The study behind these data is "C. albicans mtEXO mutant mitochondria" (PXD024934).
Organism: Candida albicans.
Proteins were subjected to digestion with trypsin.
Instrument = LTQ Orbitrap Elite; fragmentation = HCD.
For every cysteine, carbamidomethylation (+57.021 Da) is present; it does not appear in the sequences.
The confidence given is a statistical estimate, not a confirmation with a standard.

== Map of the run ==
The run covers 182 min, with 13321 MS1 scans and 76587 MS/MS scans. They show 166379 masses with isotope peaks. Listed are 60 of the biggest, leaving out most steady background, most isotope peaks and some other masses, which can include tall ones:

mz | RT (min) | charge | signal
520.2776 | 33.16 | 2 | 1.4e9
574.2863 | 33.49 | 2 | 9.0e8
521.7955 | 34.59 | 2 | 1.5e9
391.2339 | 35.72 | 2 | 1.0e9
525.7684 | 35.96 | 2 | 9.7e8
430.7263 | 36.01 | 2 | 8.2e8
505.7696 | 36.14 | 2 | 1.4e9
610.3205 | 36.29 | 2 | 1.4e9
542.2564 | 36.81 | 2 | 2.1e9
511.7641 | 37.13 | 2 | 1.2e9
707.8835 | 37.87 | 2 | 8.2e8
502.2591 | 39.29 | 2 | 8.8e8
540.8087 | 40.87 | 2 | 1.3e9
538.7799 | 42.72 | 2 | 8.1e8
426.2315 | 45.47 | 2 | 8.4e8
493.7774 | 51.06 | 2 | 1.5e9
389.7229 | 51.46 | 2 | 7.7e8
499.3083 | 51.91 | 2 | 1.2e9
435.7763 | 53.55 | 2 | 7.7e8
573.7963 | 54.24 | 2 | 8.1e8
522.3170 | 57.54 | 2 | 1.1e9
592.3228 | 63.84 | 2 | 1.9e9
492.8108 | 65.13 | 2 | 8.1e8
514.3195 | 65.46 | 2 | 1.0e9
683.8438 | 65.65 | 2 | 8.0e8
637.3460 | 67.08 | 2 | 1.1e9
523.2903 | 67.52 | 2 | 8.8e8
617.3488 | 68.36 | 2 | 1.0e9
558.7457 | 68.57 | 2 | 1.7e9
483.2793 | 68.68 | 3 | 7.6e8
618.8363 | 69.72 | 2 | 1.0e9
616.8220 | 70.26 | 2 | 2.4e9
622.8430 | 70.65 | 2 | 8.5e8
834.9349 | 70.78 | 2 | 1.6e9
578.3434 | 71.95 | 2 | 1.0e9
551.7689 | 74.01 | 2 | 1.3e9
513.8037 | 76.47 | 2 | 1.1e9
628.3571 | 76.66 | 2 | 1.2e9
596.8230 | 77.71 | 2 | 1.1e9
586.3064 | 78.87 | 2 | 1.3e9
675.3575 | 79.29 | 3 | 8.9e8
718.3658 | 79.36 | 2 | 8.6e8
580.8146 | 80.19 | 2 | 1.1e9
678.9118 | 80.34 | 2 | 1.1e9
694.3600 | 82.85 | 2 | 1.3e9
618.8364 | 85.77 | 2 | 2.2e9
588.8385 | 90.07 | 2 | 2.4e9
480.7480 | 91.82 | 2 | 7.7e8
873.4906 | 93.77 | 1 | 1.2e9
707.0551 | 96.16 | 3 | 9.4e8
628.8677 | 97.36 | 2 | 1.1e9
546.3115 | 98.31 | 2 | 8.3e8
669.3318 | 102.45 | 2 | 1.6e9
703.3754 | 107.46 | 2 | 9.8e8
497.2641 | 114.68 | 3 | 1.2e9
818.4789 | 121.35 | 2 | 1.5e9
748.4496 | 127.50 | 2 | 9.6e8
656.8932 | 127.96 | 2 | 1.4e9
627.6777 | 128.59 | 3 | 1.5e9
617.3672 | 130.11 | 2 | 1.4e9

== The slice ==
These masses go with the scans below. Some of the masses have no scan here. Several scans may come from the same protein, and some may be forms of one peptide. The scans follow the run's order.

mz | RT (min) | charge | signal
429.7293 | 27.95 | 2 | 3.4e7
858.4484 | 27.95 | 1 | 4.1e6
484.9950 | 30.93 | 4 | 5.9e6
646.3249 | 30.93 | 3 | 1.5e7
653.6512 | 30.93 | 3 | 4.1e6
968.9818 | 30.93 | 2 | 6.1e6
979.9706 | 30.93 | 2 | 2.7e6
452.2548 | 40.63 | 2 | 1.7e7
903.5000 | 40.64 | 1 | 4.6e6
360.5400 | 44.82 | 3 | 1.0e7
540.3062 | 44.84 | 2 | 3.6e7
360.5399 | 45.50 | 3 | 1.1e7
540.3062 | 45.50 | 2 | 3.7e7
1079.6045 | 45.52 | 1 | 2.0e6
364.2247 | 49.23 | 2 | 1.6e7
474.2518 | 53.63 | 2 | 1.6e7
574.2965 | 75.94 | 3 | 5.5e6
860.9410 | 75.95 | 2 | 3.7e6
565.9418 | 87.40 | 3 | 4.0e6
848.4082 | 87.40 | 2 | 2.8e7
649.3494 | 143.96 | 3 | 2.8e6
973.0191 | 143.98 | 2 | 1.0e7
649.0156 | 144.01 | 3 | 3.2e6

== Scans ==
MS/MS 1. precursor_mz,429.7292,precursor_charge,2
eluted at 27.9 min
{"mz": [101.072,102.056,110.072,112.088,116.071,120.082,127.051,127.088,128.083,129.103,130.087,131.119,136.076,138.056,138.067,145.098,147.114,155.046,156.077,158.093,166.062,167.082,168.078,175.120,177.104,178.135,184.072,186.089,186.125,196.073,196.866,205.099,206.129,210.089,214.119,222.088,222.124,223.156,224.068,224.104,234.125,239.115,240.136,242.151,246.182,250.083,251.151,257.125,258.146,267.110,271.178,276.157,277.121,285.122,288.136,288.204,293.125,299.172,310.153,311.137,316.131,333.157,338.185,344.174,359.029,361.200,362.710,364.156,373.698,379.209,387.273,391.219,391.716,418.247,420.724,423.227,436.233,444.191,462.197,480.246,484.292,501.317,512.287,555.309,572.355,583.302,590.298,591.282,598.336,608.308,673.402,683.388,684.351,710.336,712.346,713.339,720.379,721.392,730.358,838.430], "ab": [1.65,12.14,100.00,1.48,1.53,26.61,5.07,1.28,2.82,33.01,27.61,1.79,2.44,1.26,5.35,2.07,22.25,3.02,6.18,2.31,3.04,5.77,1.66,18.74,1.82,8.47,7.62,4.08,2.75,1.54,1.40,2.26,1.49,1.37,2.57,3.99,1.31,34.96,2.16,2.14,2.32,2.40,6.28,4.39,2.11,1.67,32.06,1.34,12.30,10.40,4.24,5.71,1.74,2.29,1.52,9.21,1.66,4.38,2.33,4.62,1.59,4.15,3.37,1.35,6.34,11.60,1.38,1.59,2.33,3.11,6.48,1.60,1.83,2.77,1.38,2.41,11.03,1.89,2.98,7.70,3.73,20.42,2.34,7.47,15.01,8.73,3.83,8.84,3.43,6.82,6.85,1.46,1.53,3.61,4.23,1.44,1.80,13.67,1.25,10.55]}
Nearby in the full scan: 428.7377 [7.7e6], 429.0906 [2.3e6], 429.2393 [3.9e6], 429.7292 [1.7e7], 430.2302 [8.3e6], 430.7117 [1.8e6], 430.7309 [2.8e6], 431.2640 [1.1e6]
Peptide candidates:
1) HLQGFEK: secure
Peak assignments:
ion	m/z
imm Q	101.07
imm E	102.06
imm H	110.07
imm F	120.08
y1-H2O	129.10
y1-NH3	130.09
y1	147.11
internal-QG-CO	158.09
internal-GF-CO	177.10
internal-QG	186.09
internal-GF	205.10
a2	223.16
internal-LQ	242.15
b2	251.15
y2-H2O	258.15
y2	276.16
internal-FE	277.12
internal-LQG	299.17
internal-QGF	333.16
y6 2+	361.20
b3	379.21
precursor-H2O 2+	420.72
y3	423.23
b4	436.23
y4	480.25
a5	555.31
b5	583.30
y5-H2O	590.30
y5-NH3	591.28
y5	608.31
a6	684.35
b6	712.35
y6	721.39

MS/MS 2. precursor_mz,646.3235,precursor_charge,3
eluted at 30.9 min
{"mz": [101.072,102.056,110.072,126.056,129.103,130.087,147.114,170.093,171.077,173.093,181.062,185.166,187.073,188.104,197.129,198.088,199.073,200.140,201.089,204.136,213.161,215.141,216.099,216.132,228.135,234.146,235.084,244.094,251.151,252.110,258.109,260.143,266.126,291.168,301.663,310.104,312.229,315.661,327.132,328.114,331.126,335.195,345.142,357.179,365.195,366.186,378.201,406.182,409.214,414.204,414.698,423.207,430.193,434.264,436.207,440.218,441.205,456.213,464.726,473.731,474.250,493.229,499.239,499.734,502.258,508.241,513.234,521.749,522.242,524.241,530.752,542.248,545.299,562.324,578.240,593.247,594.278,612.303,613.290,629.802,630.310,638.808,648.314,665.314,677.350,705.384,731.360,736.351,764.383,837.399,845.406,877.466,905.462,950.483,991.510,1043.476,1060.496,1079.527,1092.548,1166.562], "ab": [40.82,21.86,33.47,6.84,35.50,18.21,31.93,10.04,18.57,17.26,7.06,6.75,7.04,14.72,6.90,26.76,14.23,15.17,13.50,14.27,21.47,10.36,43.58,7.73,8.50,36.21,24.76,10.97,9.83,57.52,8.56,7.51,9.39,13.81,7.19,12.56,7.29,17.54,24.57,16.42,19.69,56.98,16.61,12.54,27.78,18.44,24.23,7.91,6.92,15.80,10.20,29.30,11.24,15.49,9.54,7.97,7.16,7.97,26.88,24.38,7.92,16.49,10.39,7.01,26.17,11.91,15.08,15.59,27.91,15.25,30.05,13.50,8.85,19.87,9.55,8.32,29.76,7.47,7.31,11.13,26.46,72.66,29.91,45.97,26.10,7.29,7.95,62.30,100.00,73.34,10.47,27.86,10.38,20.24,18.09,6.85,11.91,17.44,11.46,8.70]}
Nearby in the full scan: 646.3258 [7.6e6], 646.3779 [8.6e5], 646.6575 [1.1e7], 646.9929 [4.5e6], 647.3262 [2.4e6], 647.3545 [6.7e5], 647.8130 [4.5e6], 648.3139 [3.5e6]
Peptide candidates:
1) NHLHQTNTNISDQVTSK: secure
Peak assignments:
ion	m/z
imm Q	101.07
imm H	110.07
y1-H2O	129.10
y1-NH3	130.09
y1	147.11
internal-TN-CO	188.10
internal-TN-H2O	198.09
internal-NI-CO	200.14
internal-TN	216.10
y2-H2O	216.13
internal-NI	228.14
y2	234.15
b2-NH3	235.08
internal-DQ	244.09
internal-HL	251.15
b2	252.11
internal-HQ	266.13
b5 2+	315.66
internal-SDQ	331.13
y3	335.20
b6-H2O 2+	357.18
b3	365.20
b6 2+	366.19
b7-H2O 2+	414.20
b7-NH3 2+	414.70
b7 2+	423.21
internal-NISD	430.19
y4	434.26
b8-H2O 2+	464.73
b8 2+	473.73
b4	502.26
b9-H2O 2+	521.75
b9-NH3 2+	522.24
b9 2+	530.75
y5-NH3	545.30
y5	562.32
b5-H2O	612.30
b5-NH3	613.29
b5	630.31
y6	677.35
b6	731.36
y7	764.38
b7	845.41
y8	877.47
y9	991.51
b9-NH3	1043.48
b9	1060.50

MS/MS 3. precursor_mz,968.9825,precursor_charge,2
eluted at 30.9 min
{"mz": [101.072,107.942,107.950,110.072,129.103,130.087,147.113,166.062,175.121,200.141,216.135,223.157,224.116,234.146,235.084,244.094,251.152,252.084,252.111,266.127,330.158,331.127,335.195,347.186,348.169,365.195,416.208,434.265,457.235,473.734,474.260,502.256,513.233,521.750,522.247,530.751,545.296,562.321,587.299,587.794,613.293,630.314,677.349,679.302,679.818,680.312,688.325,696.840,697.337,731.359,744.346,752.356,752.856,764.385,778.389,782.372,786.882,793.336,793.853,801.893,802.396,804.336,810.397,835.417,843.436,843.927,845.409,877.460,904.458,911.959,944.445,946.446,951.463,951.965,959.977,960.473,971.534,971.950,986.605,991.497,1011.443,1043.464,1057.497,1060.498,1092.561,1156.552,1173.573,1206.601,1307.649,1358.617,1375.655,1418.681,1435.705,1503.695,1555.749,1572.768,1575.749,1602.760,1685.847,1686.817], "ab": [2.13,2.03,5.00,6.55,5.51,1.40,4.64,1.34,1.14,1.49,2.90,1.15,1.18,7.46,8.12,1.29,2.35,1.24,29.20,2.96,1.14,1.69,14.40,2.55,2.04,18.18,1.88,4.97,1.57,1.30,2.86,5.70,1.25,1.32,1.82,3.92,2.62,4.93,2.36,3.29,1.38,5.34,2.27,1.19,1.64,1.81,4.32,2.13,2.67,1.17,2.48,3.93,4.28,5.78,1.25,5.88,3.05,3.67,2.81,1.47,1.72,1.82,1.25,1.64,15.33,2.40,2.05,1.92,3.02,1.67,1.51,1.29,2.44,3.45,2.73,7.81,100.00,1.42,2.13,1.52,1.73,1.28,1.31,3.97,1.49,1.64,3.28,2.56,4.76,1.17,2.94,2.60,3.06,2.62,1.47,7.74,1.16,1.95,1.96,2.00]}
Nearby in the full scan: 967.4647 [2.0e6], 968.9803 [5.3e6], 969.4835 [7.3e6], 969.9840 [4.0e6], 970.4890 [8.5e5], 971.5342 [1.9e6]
The same neutral mass as scan 2, at another charge and at about the same time. Recurring here: scan 2's y2, y3, y4, y5, y6, y7, y8 and y9.
Peptide candidates:
1) NHLHQTNTNISDQVTSK: secure
Peak assignments:
ion	m/z
imm Q	101.07
imm H	110.07
y1-H2O	129.10
y1-NH3	130.09
y1	147.11
y2-H2O	216.14
internal-HL-CO	223.16
a2	224.12
y2	234.15
b2-NH3	235.08
internal-DQ	244.09
internal-HL	251.15
b2	252.11
internal-HQ	266.13
internal-SDQ	331.13
y3	335.20
b3-H2O	347.19
b3-NH3	348.17
b3	365.20
y4	434.27
b8 2+	473.73
a4	474.26
b4	502.26
b9-H2O 2+	521.75
b9 2+	530.75
y5-NH3	545.30
y5	562.32
b10 2+	587.30
b5-NH3	613.29
b5	630.31
y6	677.35
b12-NH3 2+	679.82
b12 2+	688.33
b6	731.36
b13 2+	752.36
b13 2+ iso1	752.86
y7	764.39
y14 2+	786.88
b14 2+	801.89
b14 2+ iso1	802.40
y15 2+	843.44
b7	845.41
y8	877.46
y16 2+	911.96
b8	946.45
precursor-H2O 2+	959.98
precursor-NH3 2+	960.47
y9	991.50
b9-NH3	1043.46
b9	1060.50
y10	1092.56
b10-NH3	1156.55
b10	1173.57
y11	1206.60
y12	1307.65
b12-NH3	1358.62
b12	1375.66
y13-NH3	1418.68
y13	1435.71
b13	1503.70
y14-NH3	1555.75
y14	1572.77
b14	1602.76
y15	1685.85
b15-NH3	1686.82

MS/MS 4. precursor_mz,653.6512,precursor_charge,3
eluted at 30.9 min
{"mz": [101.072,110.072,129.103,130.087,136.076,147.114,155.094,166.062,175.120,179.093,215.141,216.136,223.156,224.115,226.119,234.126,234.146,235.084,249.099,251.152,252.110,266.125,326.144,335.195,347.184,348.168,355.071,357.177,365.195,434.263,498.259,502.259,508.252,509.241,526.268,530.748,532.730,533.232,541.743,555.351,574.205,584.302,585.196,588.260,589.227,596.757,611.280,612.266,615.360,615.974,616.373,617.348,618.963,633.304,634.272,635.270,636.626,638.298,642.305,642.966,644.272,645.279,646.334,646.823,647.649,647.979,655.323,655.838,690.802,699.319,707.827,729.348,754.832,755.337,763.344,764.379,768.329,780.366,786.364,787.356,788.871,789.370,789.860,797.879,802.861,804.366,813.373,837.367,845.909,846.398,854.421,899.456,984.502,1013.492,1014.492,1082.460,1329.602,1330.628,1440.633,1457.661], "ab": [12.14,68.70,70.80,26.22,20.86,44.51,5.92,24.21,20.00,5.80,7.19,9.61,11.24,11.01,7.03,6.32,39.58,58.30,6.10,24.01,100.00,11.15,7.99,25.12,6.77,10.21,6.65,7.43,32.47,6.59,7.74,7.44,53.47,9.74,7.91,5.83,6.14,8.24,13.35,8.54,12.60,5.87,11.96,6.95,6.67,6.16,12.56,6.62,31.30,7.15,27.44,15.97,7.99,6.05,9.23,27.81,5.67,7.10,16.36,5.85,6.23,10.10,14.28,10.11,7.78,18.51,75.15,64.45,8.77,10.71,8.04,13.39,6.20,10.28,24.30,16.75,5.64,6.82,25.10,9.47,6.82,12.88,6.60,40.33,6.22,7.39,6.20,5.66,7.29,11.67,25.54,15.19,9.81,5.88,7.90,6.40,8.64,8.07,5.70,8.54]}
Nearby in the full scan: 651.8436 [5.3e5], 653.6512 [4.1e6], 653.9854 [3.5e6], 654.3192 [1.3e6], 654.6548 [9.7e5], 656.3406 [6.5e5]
Against scan 3, the neutral mass is about 21.98 Da heavier. Recurring here: that scan's b2, b3, b4, b9 2+, y1, y2, y3 and y4. Shifted by that mass, divided by the ion's charge: scan 3's b13 2+ to 763.34, y7 to 786.36, y8 to 899.46, y9 to 1013.49, y14 2+ to 797.88.
Peptide candidates:
1) NHLHQTNTNISDQVTSK and a sodium ion in place of a proton (+21.982 Da), position not fixed by the fragments: probable
Peak assignments:
ion	m/z
imm Q	101.07
imm H	110.07
y1-H2O	129.10
y1-NH3	130.09
y1	147.11
y2-H2O	216.14
internal-HL-CO	223.16
a2	224.12
y2	234.15
b2-NH3	235.08
internal-HL	251.15
b2	252.11
internal-HQ	266.13
y3	335.20
b3-H2O	347.18
b3-NH3	348.17
b6-H2O 2+	357.18
b3	365.20
y4	434.26
b4	502.26
b9 2+	530.75
precursor-H2O 3+	647.65
precursor-NH3 3+	647.98
b12-NH3 2+	690.80
y13 2+	729.35
b13-NH3 2+	754.83
b13-NH3 2+ iso1	755.34
b13 2+	763.34
y7	786.36
y14-H2O 2+	788.87
y14-NH3 2+	789.37
y14 2+	797.88
b14-NH3 2+	804.37
y15-NH3 2+	845.91
y15 2+	854.42
y8	899.46
y9	1013.49

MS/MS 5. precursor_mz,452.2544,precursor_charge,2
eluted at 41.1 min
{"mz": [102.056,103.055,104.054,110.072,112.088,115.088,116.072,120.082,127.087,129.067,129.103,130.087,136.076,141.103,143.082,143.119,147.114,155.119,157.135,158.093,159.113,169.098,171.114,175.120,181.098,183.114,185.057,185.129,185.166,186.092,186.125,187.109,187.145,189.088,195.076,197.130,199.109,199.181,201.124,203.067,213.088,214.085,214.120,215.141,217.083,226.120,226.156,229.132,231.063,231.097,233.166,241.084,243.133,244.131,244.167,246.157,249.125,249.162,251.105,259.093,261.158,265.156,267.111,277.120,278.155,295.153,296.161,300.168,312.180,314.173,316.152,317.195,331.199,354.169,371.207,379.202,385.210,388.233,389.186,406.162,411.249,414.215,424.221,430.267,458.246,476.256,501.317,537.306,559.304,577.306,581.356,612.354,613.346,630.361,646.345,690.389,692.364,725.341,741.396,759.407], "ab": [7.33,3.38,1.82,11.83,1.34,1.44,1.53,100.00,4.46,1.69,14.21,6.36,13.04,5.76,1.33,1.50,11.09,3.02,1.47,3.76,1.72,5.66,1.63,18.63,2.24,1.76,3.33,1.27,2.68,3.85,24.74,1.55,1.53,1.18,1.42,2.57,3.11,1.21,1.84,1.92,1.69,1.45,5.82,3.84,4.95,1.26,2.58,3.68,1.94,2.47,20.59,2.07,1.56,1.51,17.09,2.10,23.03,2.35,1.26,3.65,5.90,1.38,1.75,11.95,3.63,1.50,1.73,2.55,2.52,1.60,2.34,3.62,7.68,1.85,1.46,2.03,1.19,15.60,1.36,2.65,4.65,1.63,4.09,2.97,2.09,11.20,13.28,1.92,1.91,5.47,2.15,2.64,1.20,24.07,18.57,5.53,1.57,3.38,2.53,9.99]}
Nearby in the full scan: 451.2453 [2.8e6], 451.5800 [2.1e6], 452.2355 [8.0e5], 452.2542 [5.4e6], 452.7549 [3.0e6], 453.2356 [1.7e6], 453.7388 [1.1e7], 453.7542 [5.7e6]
Peptide candidates:
1) NVITPTMK: probable
Peak assignments:
ion	m/z
imm M	104.05
y1-H2O	129.10
y1-NH3	130.09
y1	147.11
a2	186.13
b2	214.12
y2	278.16
y3	379.20
y4-H2O	458.25
y4	476.26
y5	577.31
y6	690.39

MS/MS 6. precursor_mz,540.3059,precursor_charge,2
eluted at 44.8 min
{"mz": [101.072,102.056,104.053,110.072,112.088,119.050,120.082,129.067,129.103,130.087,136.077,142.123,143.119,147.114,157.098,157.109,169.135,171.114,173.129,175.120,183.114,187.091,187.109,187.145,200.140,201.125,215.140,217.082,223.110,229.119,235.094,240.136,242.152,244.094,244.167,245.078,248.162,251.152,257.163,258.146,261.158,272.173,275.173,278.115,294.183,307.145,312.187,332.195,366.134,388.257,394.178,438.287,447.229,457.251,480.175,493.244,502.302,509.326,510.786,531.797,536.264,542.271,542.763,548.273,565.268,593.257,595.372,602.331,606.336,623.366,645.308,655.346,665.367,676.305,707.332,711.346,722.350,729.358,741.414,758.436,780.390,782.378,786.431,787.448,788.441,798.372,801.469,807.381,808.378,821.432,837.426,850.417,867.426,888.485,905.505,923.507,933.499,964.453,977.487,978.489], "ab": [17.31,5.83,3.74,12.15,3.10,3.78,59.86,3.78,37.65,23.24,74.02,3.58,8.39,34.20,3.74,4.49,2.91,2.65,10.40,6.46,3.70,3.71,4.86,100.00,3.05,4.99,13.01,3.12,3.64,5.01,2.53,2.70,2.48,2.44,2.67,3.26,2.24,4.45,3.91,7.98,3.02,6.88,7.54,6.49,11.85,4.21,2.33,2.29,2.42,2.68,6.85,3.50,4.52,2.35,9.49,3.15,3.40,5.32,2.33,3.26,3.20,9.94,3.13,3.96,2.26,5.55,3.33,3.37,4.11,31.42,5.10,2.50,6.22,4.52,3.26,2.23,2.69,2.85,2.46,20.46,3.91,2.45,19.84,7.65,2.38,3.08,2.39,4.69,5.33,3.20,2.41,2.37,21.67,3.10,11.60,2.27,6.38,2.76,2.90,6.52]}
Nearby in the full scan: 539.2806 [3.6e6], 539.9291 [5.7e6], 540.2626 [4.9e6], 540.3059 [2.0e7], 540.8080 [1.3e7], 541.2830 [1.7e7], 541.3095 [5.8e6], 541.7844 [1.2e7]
Peptide candidates:
1) RPIAANYFK: secure
Peak assignments:
ion	m/z
imm R-NH3	112.09
imm F	120.08
y1-H2O	129.10
y1-NH3	130.09
imm Y	136.08
y1	147.11
y2	294.18
b6 2+	312.19
b4	438.29
y3	457.25
b5	509.33
precursor-NH3 2+	531.80
a6	595.37
b6-NH3	606.34
b6	623.37
a7	758.44
b7	786.43
a8	905.51
y8	923.51
b8	933.50

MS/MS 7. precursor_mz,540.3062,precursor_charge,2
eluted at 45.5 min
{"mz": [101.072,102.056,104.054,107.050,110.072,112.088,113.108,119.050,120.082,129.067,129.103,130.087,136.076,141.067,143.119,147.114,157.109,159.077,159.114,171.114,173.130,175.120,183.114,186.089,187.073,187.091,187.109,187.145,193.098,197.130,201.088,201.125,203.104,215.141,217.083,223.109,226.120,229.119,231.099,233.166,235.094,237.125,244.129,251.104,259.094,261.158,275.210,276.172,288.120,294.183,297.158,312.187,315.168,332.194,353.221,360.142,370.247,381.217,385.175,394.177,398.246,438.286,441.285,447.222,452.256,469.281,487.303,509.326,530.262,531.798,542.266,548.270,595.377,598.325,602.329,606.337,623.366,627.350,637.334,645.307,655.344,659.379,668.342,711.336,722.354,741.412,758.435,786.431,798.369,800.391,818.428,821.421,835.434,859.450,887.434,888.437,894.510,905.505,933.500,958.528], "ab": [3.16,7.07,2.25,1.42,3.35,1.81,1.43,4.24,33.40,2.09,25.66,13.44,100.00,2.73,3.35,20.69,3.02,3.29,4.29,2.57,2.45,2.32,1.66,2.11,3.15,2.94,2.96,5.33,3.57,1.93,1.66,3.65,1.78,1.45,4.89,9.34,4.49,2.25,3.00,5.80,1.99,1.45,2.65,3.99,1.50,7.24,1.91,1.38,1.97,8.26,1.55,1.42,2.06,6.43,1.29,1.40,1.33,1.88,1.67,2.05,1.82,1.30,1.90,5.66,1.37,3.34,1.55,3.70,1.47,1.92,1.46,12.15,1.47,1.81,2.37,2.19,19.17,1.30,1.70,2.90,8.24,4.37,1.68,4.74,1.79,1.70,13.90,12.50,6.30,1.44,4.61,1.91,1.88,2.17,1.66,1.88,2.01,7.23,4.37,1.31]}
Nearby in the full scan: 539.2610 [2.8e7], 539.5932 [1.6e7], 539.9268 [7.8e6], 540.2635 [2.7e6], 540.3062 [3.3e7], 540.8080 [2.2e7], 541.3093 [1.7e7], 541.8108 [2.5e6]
Same precursor as scan 6. The peaks in common include scan 6's b4, b5, b6, b6 2+, b7, b8, y1 and y2.
Peptide candidates:
1) RPIAANYFK: secure
Peak assignments:
ion	m/z
imm R-NH3	112.09
imm F	120.08
y1-H2O	129.10
y1-NH3	130.09
imm Y	136.08
y1	147.11
internal-AN	186.09
y2-H2O	276.17
y2	294.18
b6 2+	312.19
internal-PIAA	353.22
b4	438.29
b5	509.33
precursor-NH3 2+	531.80
b6-NH3	606.34
b6	623.37
a7	758.44
b7	786.43
a8	905.51
b8	933.50

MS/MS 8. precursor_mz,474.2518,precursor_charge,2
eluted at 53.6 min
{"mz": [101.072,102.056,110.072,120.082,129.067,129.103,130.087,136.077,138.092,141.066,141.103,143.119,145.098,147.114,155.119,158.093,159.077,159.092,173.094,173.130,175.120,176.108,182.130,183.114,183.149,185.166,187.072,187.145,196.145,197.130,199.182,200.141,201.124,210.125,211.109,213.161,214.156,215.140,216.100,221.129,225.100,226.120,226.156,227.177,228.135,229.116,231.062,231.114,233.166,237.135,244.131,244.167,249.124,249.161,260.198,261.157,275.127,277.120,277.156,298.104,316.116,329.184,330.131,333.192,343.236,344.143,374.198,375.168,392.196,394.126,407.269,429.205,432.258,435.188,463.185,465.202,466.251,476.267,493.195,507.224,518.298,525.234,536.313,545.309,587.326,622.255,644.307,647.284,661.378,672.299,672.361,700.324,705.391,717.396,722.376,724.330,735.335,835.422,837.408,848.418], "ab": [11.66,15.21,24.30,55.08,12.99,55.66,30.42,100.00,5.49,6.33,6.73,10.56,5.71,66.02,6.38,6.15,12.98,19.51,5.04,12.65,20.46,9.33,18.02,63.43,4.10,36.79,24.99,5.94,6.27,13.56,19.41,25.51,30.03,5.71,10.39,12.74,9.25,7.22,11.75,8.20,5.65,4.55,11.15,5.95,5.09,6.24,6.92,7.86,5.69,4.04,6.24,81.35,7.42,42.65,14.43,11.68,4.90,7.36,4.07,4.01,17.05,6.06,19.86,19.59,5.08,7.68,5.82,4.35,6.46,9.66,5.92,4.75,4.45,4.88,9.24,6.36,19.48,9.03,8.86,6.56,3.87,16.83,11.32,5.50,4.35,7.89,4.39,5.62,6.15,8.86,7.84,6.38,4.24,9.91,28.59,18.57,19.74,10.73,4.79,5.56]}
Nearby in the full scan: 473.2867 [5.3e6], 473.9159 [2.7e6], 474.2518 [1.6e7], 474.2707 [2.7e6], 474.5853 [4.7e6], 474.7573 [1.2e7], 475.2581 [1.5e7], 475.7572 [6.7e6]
Peptide candidates:
1) VLLDDMNK: probable
Peak assignments:
ion	m/z
y1-H2O	129.10
y1-NH3	130.09
y1	147.11
a2	185.17
b2	213.16
y2-NH3	244.13
y2	261.16
y3-NH3	375.17
y3	392.20
y4	507.22
y5	622.26
y6	735.34
y7	848.42

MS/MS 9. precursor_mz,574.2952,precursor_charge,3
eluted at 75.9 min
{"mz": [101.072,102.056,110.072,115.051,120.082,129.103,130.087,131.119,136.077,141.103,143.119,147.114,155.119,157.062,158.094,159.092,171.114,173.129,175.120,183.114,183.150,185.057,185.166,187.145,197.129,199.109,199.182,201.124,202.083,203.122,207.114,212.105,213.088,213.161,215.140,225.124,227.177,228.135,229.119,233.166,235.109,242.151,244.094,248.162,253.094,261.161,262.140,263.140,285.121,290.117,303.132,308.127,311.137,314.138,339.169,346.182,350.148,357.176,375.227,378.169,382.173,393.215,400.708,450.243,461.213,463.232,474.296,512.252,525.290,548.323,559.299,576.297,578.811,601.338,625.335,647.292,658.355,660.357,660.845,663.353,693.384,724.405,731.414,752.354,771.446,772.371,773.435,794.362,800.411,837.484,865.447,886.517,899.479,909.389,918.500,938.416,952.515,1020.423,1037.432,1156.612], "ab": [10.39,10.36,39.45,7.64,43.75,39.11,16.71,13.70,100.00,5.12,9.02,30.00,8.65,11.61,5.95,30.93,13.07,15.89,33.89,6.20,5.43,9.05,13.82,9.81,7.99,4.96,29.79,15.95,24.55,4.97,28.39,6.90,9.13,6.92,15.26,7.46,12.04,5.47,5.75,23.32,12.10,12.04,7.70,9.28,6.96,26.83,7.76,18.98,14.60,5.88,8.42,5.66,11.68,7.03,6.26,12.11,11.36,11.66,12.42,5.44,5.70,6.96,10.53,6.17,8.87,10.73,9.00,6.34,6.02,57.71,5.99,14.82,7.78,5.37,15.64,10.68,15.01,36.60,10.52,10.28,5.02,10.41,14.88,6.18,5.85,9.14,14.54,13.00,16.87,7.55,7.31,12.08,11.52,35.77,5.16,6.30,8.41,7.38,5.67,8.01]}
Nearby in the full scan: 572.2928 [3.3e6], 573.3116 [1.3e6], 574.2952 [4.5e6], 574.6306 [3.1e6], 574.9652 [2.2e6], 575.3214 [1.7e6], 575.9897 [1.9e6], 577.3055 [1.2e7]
Peptide candidates:
1) SNTVYSGIVHDPYIR: secure
Peak assignments:
ion	m/z
imm H	110.07
imm Y	136.08
y1-NH3	158.09
y1	175.12
b2-NH3	185.06
b2	202.08
b3-H2O	285.12
internal-YSG-H2O	290.12
b3	303.13
internal-YSG	308.13
internal-HDP	350.15
y6 2+	400.71
y7 2+	450.24
y4	548.32
y10 2+	578.81
y5	663.35
y6	800.41
y7	899.48
y10	1156.61

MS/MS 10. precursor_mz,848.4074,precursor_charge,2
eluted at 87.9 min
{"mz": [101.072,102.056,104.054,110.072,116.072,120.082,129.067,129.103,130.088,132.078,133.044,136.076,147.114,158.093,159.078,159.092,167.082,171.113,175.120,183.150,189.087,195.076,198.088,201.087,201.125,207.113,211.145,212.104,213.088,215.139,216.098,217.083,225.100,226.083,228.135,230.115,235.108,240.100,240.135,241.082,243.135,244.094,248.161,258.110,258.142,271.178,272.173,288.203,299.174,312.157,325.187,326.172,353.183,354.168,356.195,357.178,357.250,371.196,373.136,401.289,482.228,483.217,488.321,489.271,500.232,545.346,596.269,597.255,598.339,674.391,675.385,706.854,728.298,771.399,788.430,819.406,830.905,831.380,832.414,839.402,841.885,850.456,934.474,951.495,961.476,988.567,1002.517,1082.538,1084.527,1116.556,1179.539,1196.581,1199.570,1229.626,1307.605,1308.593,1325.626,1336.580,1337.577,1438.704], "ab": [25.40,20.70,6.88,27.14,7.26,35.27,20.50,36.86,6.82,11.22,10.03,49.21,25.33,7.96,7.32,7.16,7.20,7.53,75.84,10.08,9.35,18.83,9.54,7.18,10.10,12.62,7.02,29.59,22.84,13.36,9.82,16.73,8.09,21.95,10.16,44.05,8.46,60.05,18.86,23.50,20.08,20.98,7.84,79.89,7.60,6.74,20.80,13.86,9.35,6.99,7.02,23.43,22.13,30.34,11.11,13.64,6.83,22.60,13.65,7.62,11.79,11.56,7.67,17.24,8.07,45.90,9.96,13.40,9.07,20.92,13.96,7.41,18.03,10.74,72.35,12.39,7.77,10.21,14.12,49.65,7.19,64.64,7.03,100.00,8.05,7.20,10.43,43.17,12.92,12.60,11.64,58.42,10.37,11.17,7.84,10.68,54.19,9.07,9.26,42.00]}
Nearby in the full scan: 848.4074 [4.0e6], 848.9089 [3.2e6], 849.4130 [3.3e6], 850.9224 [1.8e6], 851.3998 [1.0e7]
Peptide candidates:
1) QEIENMYNEGSLIR: secure
Peak assignments:
ion	m/z
a1	101.07
imm E	102.06
imm M	104.05
imm Y	136.08
y1-NH3	158.09
y1	175.12
internal-SL	201.13
internal-EI-CO	215.14
internal-EN-CO	216.10
internal-EN-H2O	226.08
a2	230.12
b2-H2O	240.10
b2-NH3	241.08
internal-EI	243.14
internal-EN	244.09
b2	258.11
y2-NH3	271.18
y2	288.20
b3-H2O	353.18
b3-NH3	354.17
internal-IEN	357.18
b3	371.20
y3	401.29
b4-H2O	482.23
b4-NH3	483.22
y4	488.32
b4	500.23
y5	545.35
b5-H2O	596.27
b5-NH3	597.26
y6	674.39
b6-NH3	728.30
y7-NH3	771.40
y7	788.43
precursor-H2O 2+	839.40
y8-NH3	934.47
y8	951.50
y9	1082.54
y10-NH3	1179.54
y10	1196.58
y11-H2O	1307.61
y11-NH3	1308.59
y11	1325.63
y12	1438.70

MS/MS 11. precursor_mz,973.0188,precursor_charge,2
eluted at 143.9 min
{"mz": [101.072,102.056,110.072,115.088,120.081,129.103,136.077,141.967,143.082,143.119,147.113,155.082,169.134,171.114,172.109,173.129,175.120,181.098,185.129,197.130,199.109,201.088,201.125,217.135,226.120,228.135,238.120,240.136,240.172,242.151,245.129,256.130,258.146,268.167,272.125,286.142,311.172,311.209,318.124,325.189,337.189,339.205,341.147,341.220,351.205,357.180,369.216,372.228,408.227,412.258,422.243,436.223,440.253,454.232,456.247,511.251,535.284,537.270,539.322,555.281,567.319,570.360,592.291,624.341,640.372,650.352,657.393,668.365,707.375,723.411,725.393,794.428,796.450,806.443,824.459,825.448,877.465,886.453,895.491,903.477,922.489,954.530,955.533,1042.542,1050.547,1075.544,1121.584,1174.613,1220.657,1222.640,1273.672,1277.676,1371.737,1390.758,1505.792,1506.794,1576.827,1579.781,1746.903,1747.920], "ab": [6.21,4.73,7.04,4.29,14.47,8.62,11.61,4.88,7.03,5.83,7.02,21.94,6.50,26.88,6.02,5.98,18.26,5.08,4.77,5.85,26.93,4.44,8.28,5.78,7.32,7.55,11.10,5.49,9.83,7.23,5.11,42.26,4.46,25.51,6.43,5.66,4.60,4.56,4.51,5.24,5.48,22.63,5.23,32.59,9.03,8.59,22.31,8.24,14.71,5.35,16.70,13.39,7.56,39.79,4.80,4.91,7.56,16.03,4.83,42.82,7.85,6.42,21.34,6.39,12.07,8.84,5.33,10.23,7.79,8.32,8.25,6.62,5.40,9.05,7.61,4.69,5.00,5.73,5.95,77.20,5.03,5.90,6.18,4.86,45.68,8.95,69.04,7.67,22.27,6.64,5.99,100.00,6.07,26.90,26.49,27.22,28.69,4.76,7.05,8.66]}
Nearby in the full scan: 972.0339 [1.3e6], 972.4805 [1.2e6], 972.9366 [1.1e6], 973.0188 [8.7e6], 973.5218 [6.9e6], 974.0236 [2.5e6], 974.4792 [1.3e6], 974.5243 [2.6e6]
Peptide candidates:
1) TPGLADIGVAFPTIGSICR: secure
Peak assignments:
ion	m/z
imm F	120.08
internal-PG	155.08
a2	171.11
internal-SI-CO	173.13
y1	175.12
b2-H2O	181.10
internal-LA	185.13
b2	199.11
internal-SI	201.13
internal-FP-CO	217.14
a3	228.14
b3-H2O	238.12
internal-IGS-H2O	240.14
internal-GLA	242.15
internal-FP	245.13
b3	256.13
internal-IGS	258.15
internal-PGL	268.17
internal-DIG	286.14
y2-NH3	318.12
internal-PGLA	339.21
a4	341.22
b4-H2O	351.21
internal-GLAD	357.18
b4	369.22
a5	412.26
b5-H2O	422.24
b5	440.25
internal-PGLAD	454.23
internal-PTIGS	456.25
b6-H2O	537.27
b6	555.28
internal-PGLADI	567.32
y5	592.29
a7	640.37
b7-H2O	650.35
b7	668.37
b8-H2O	707.38
b8	725.39
b9-H2O	806.44
b9	824.46
y8-NH3	886.45
b10	895.49
y8	903.48
y18 2+	922.49
y9	1050.55
y10	1121.58
y11	1220.66
y12	1277.68
y13	1390.76
y14	1505.79
y14 iso1	1506.79
y15	1576.83

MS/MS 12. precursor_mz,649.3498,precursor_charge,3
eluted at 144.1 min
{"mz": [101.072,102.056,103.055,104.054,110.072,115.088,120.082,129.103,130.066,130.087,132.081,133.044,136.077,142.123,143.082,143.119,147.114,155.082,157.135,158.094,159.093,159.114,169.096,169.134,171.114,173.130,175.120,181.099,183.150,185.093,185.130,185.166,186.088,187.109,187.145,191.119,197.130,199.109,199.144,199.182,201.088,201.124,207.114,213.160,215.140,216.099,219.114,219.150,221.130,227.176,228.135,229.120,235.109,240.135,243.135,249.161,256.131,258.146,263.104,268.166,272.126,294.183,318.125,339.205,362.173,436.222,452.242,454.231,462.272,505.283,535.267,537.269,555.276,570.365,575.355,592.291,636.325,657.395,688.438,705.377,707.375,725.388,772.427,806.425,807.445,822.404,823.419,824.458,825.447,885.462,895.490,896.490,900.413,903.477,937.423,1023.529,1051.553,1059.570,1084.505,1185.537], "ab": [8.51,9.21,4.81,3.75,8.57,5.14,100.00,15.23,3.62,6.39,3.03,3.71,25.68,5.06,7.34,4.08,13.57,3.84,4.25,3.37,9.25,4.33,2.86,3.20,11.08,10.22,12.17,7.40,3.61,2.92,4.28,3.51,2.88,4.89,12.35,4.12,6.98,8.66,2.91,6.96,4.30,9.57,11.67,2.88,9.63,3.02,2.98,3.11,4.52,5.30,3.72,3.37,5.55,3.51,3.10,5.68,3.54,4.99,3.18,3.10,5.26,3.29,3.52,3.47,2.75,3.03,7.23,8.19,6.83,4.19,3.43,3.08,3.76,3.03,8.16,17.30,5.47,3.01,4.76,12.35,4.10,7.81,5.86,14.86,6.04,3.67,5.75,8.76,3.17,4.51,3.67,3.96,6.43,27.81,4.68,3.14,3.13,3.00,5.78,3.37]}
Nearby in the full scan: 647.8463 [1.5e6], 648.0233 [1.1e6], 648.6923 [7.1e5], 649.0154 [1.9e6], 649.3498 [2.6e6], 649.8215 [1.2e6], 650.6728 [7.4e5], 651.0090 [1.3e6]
Peptide candidates:
1) TPGLADIGVAFPTIGSICR isolated at M+1: secure
Peak assignments:
ion	m/z
imm F	120.08
imm C(cam)	133.04
y1-NH3	158.09
a2	171.11
y1	175.12
b2-H2O	181.10
b2	199.11
a3	228.14
internal-IGS-H2O	240.14
b3	256.13
internal-IGS	258.15
internal-PGL	268.17
y2-NH3	318.13
internal-PGLA	339.21
y8 2+	452.24
internal-PGLAD	454.23
y4	535.27
b6-H2O	537.27
b6	555.28
y5	592.29
y6	705.38
b8-H2O	707.38
b8	725.39
y7	806.43
b9	824.46
y8-H2O	885.46
b10	895.49
b10 iso1	896.49
y8	903.48

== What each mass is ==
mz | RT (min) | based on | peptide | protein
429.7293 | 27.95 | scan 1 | HLQGFEK | FAA21
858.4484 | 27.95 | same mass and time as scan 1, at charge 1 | HLQGFEK | FAA21
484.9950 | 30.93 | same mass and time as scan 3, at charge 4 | NHLHQTNTNISDQVTSK | Regulator of phospholipase D SRF1 (A0A1D8PJA1)
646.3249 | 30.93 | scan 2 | NHLHQTNTNISDQVTSK | Regulator of phospholipase D SRF1 (A0A1D8PJA1)
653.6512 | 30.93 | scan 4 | NHLHQTNTNISDQVTSK with a sodium ion in place of a proton (+21.982 Da) (unlocalised) | Regulator of phospholipase D SRF1 (A0A1D8PJA1)
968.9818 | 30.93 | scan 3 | NHLHQTNTNISDQVTSK | Regulator of phospholipase D SRF1 (A0A1D8PJA1)
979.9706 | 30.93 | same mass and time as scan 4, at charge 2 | NHLHQTNTNISDQVTSK with a sodium ion in place of a proton (+21.982 Da); the site is not settled | Regulator of phospholipase D SRF1 (A0A1D8PJA1)
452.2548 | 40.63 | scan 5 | NVITPTMK | FAA21
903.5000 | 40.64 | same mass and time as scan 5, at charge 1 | NVITPTMK | FAA21
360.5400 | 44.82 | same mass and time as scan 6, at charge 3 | RPIAANYFK | FAA21
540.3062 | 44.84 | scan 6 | RPIAANYFK | FAA21
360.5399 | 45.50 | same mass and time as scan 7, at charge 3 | RPIAANYFK | FAA21
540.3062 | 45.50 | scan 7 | RPIAANYFK | FAA21
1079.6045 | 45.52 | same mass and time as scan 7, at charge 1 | RPIAANYFK | FAA21
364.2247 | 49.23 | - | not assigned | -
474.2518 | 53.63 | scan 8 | VLLDDMNK | FAA21
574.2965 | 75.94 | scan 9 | SNTVYSGIVHDPYIR | Regulator of phospholipase D SRF1 (A0A1D8PJA1)
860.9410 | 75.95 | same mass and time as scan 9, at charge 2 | SNTVYSGIVHDPYIR | Regulator of phospholipase D SRF1 (A0A1D8PJA1)
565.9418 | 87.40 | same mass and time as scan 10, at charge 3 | QEIENMYNEGSLIR | FAA21
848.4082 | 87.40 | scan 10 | QEIENMYNEGSLIR | FAA21
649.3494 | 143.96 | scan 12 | TPGLADIGVAFPTIGSICR isolated at M+1 | Regulator of phospholipase D SRF1 (A0A1D8PJA1)
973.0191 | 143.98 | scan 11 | TPGLADIGVAFPTIGSICR | Regulator of phospholipase D SRF1 (A0A1D8PJA1)
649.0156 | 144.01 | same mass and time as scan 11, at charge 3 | TPGLADIGVAFPTIGSICR | Regulator of phospholipase D SRF1 (A0A1D8PJA1)

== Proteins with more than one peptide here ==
- Scans 1, 5, 6, 7, 8 and 10: 5 peptides of Medium-chain fatty acid-CoA ligase (FAA21, A0A1D8PJI7). These scans cover residues 648-655, 660-666, 682-689 and 692-714 of its 718 residues.
- Scans 2, 3, 4, 9, 11 and 12: 3 peptides of Regulator of phospholipase D SRF1 (CAALFM_C301690WA, A0A1D8PJA1). These scans cover residues 77-93, 104-118 and 343-361 of its 400 residues.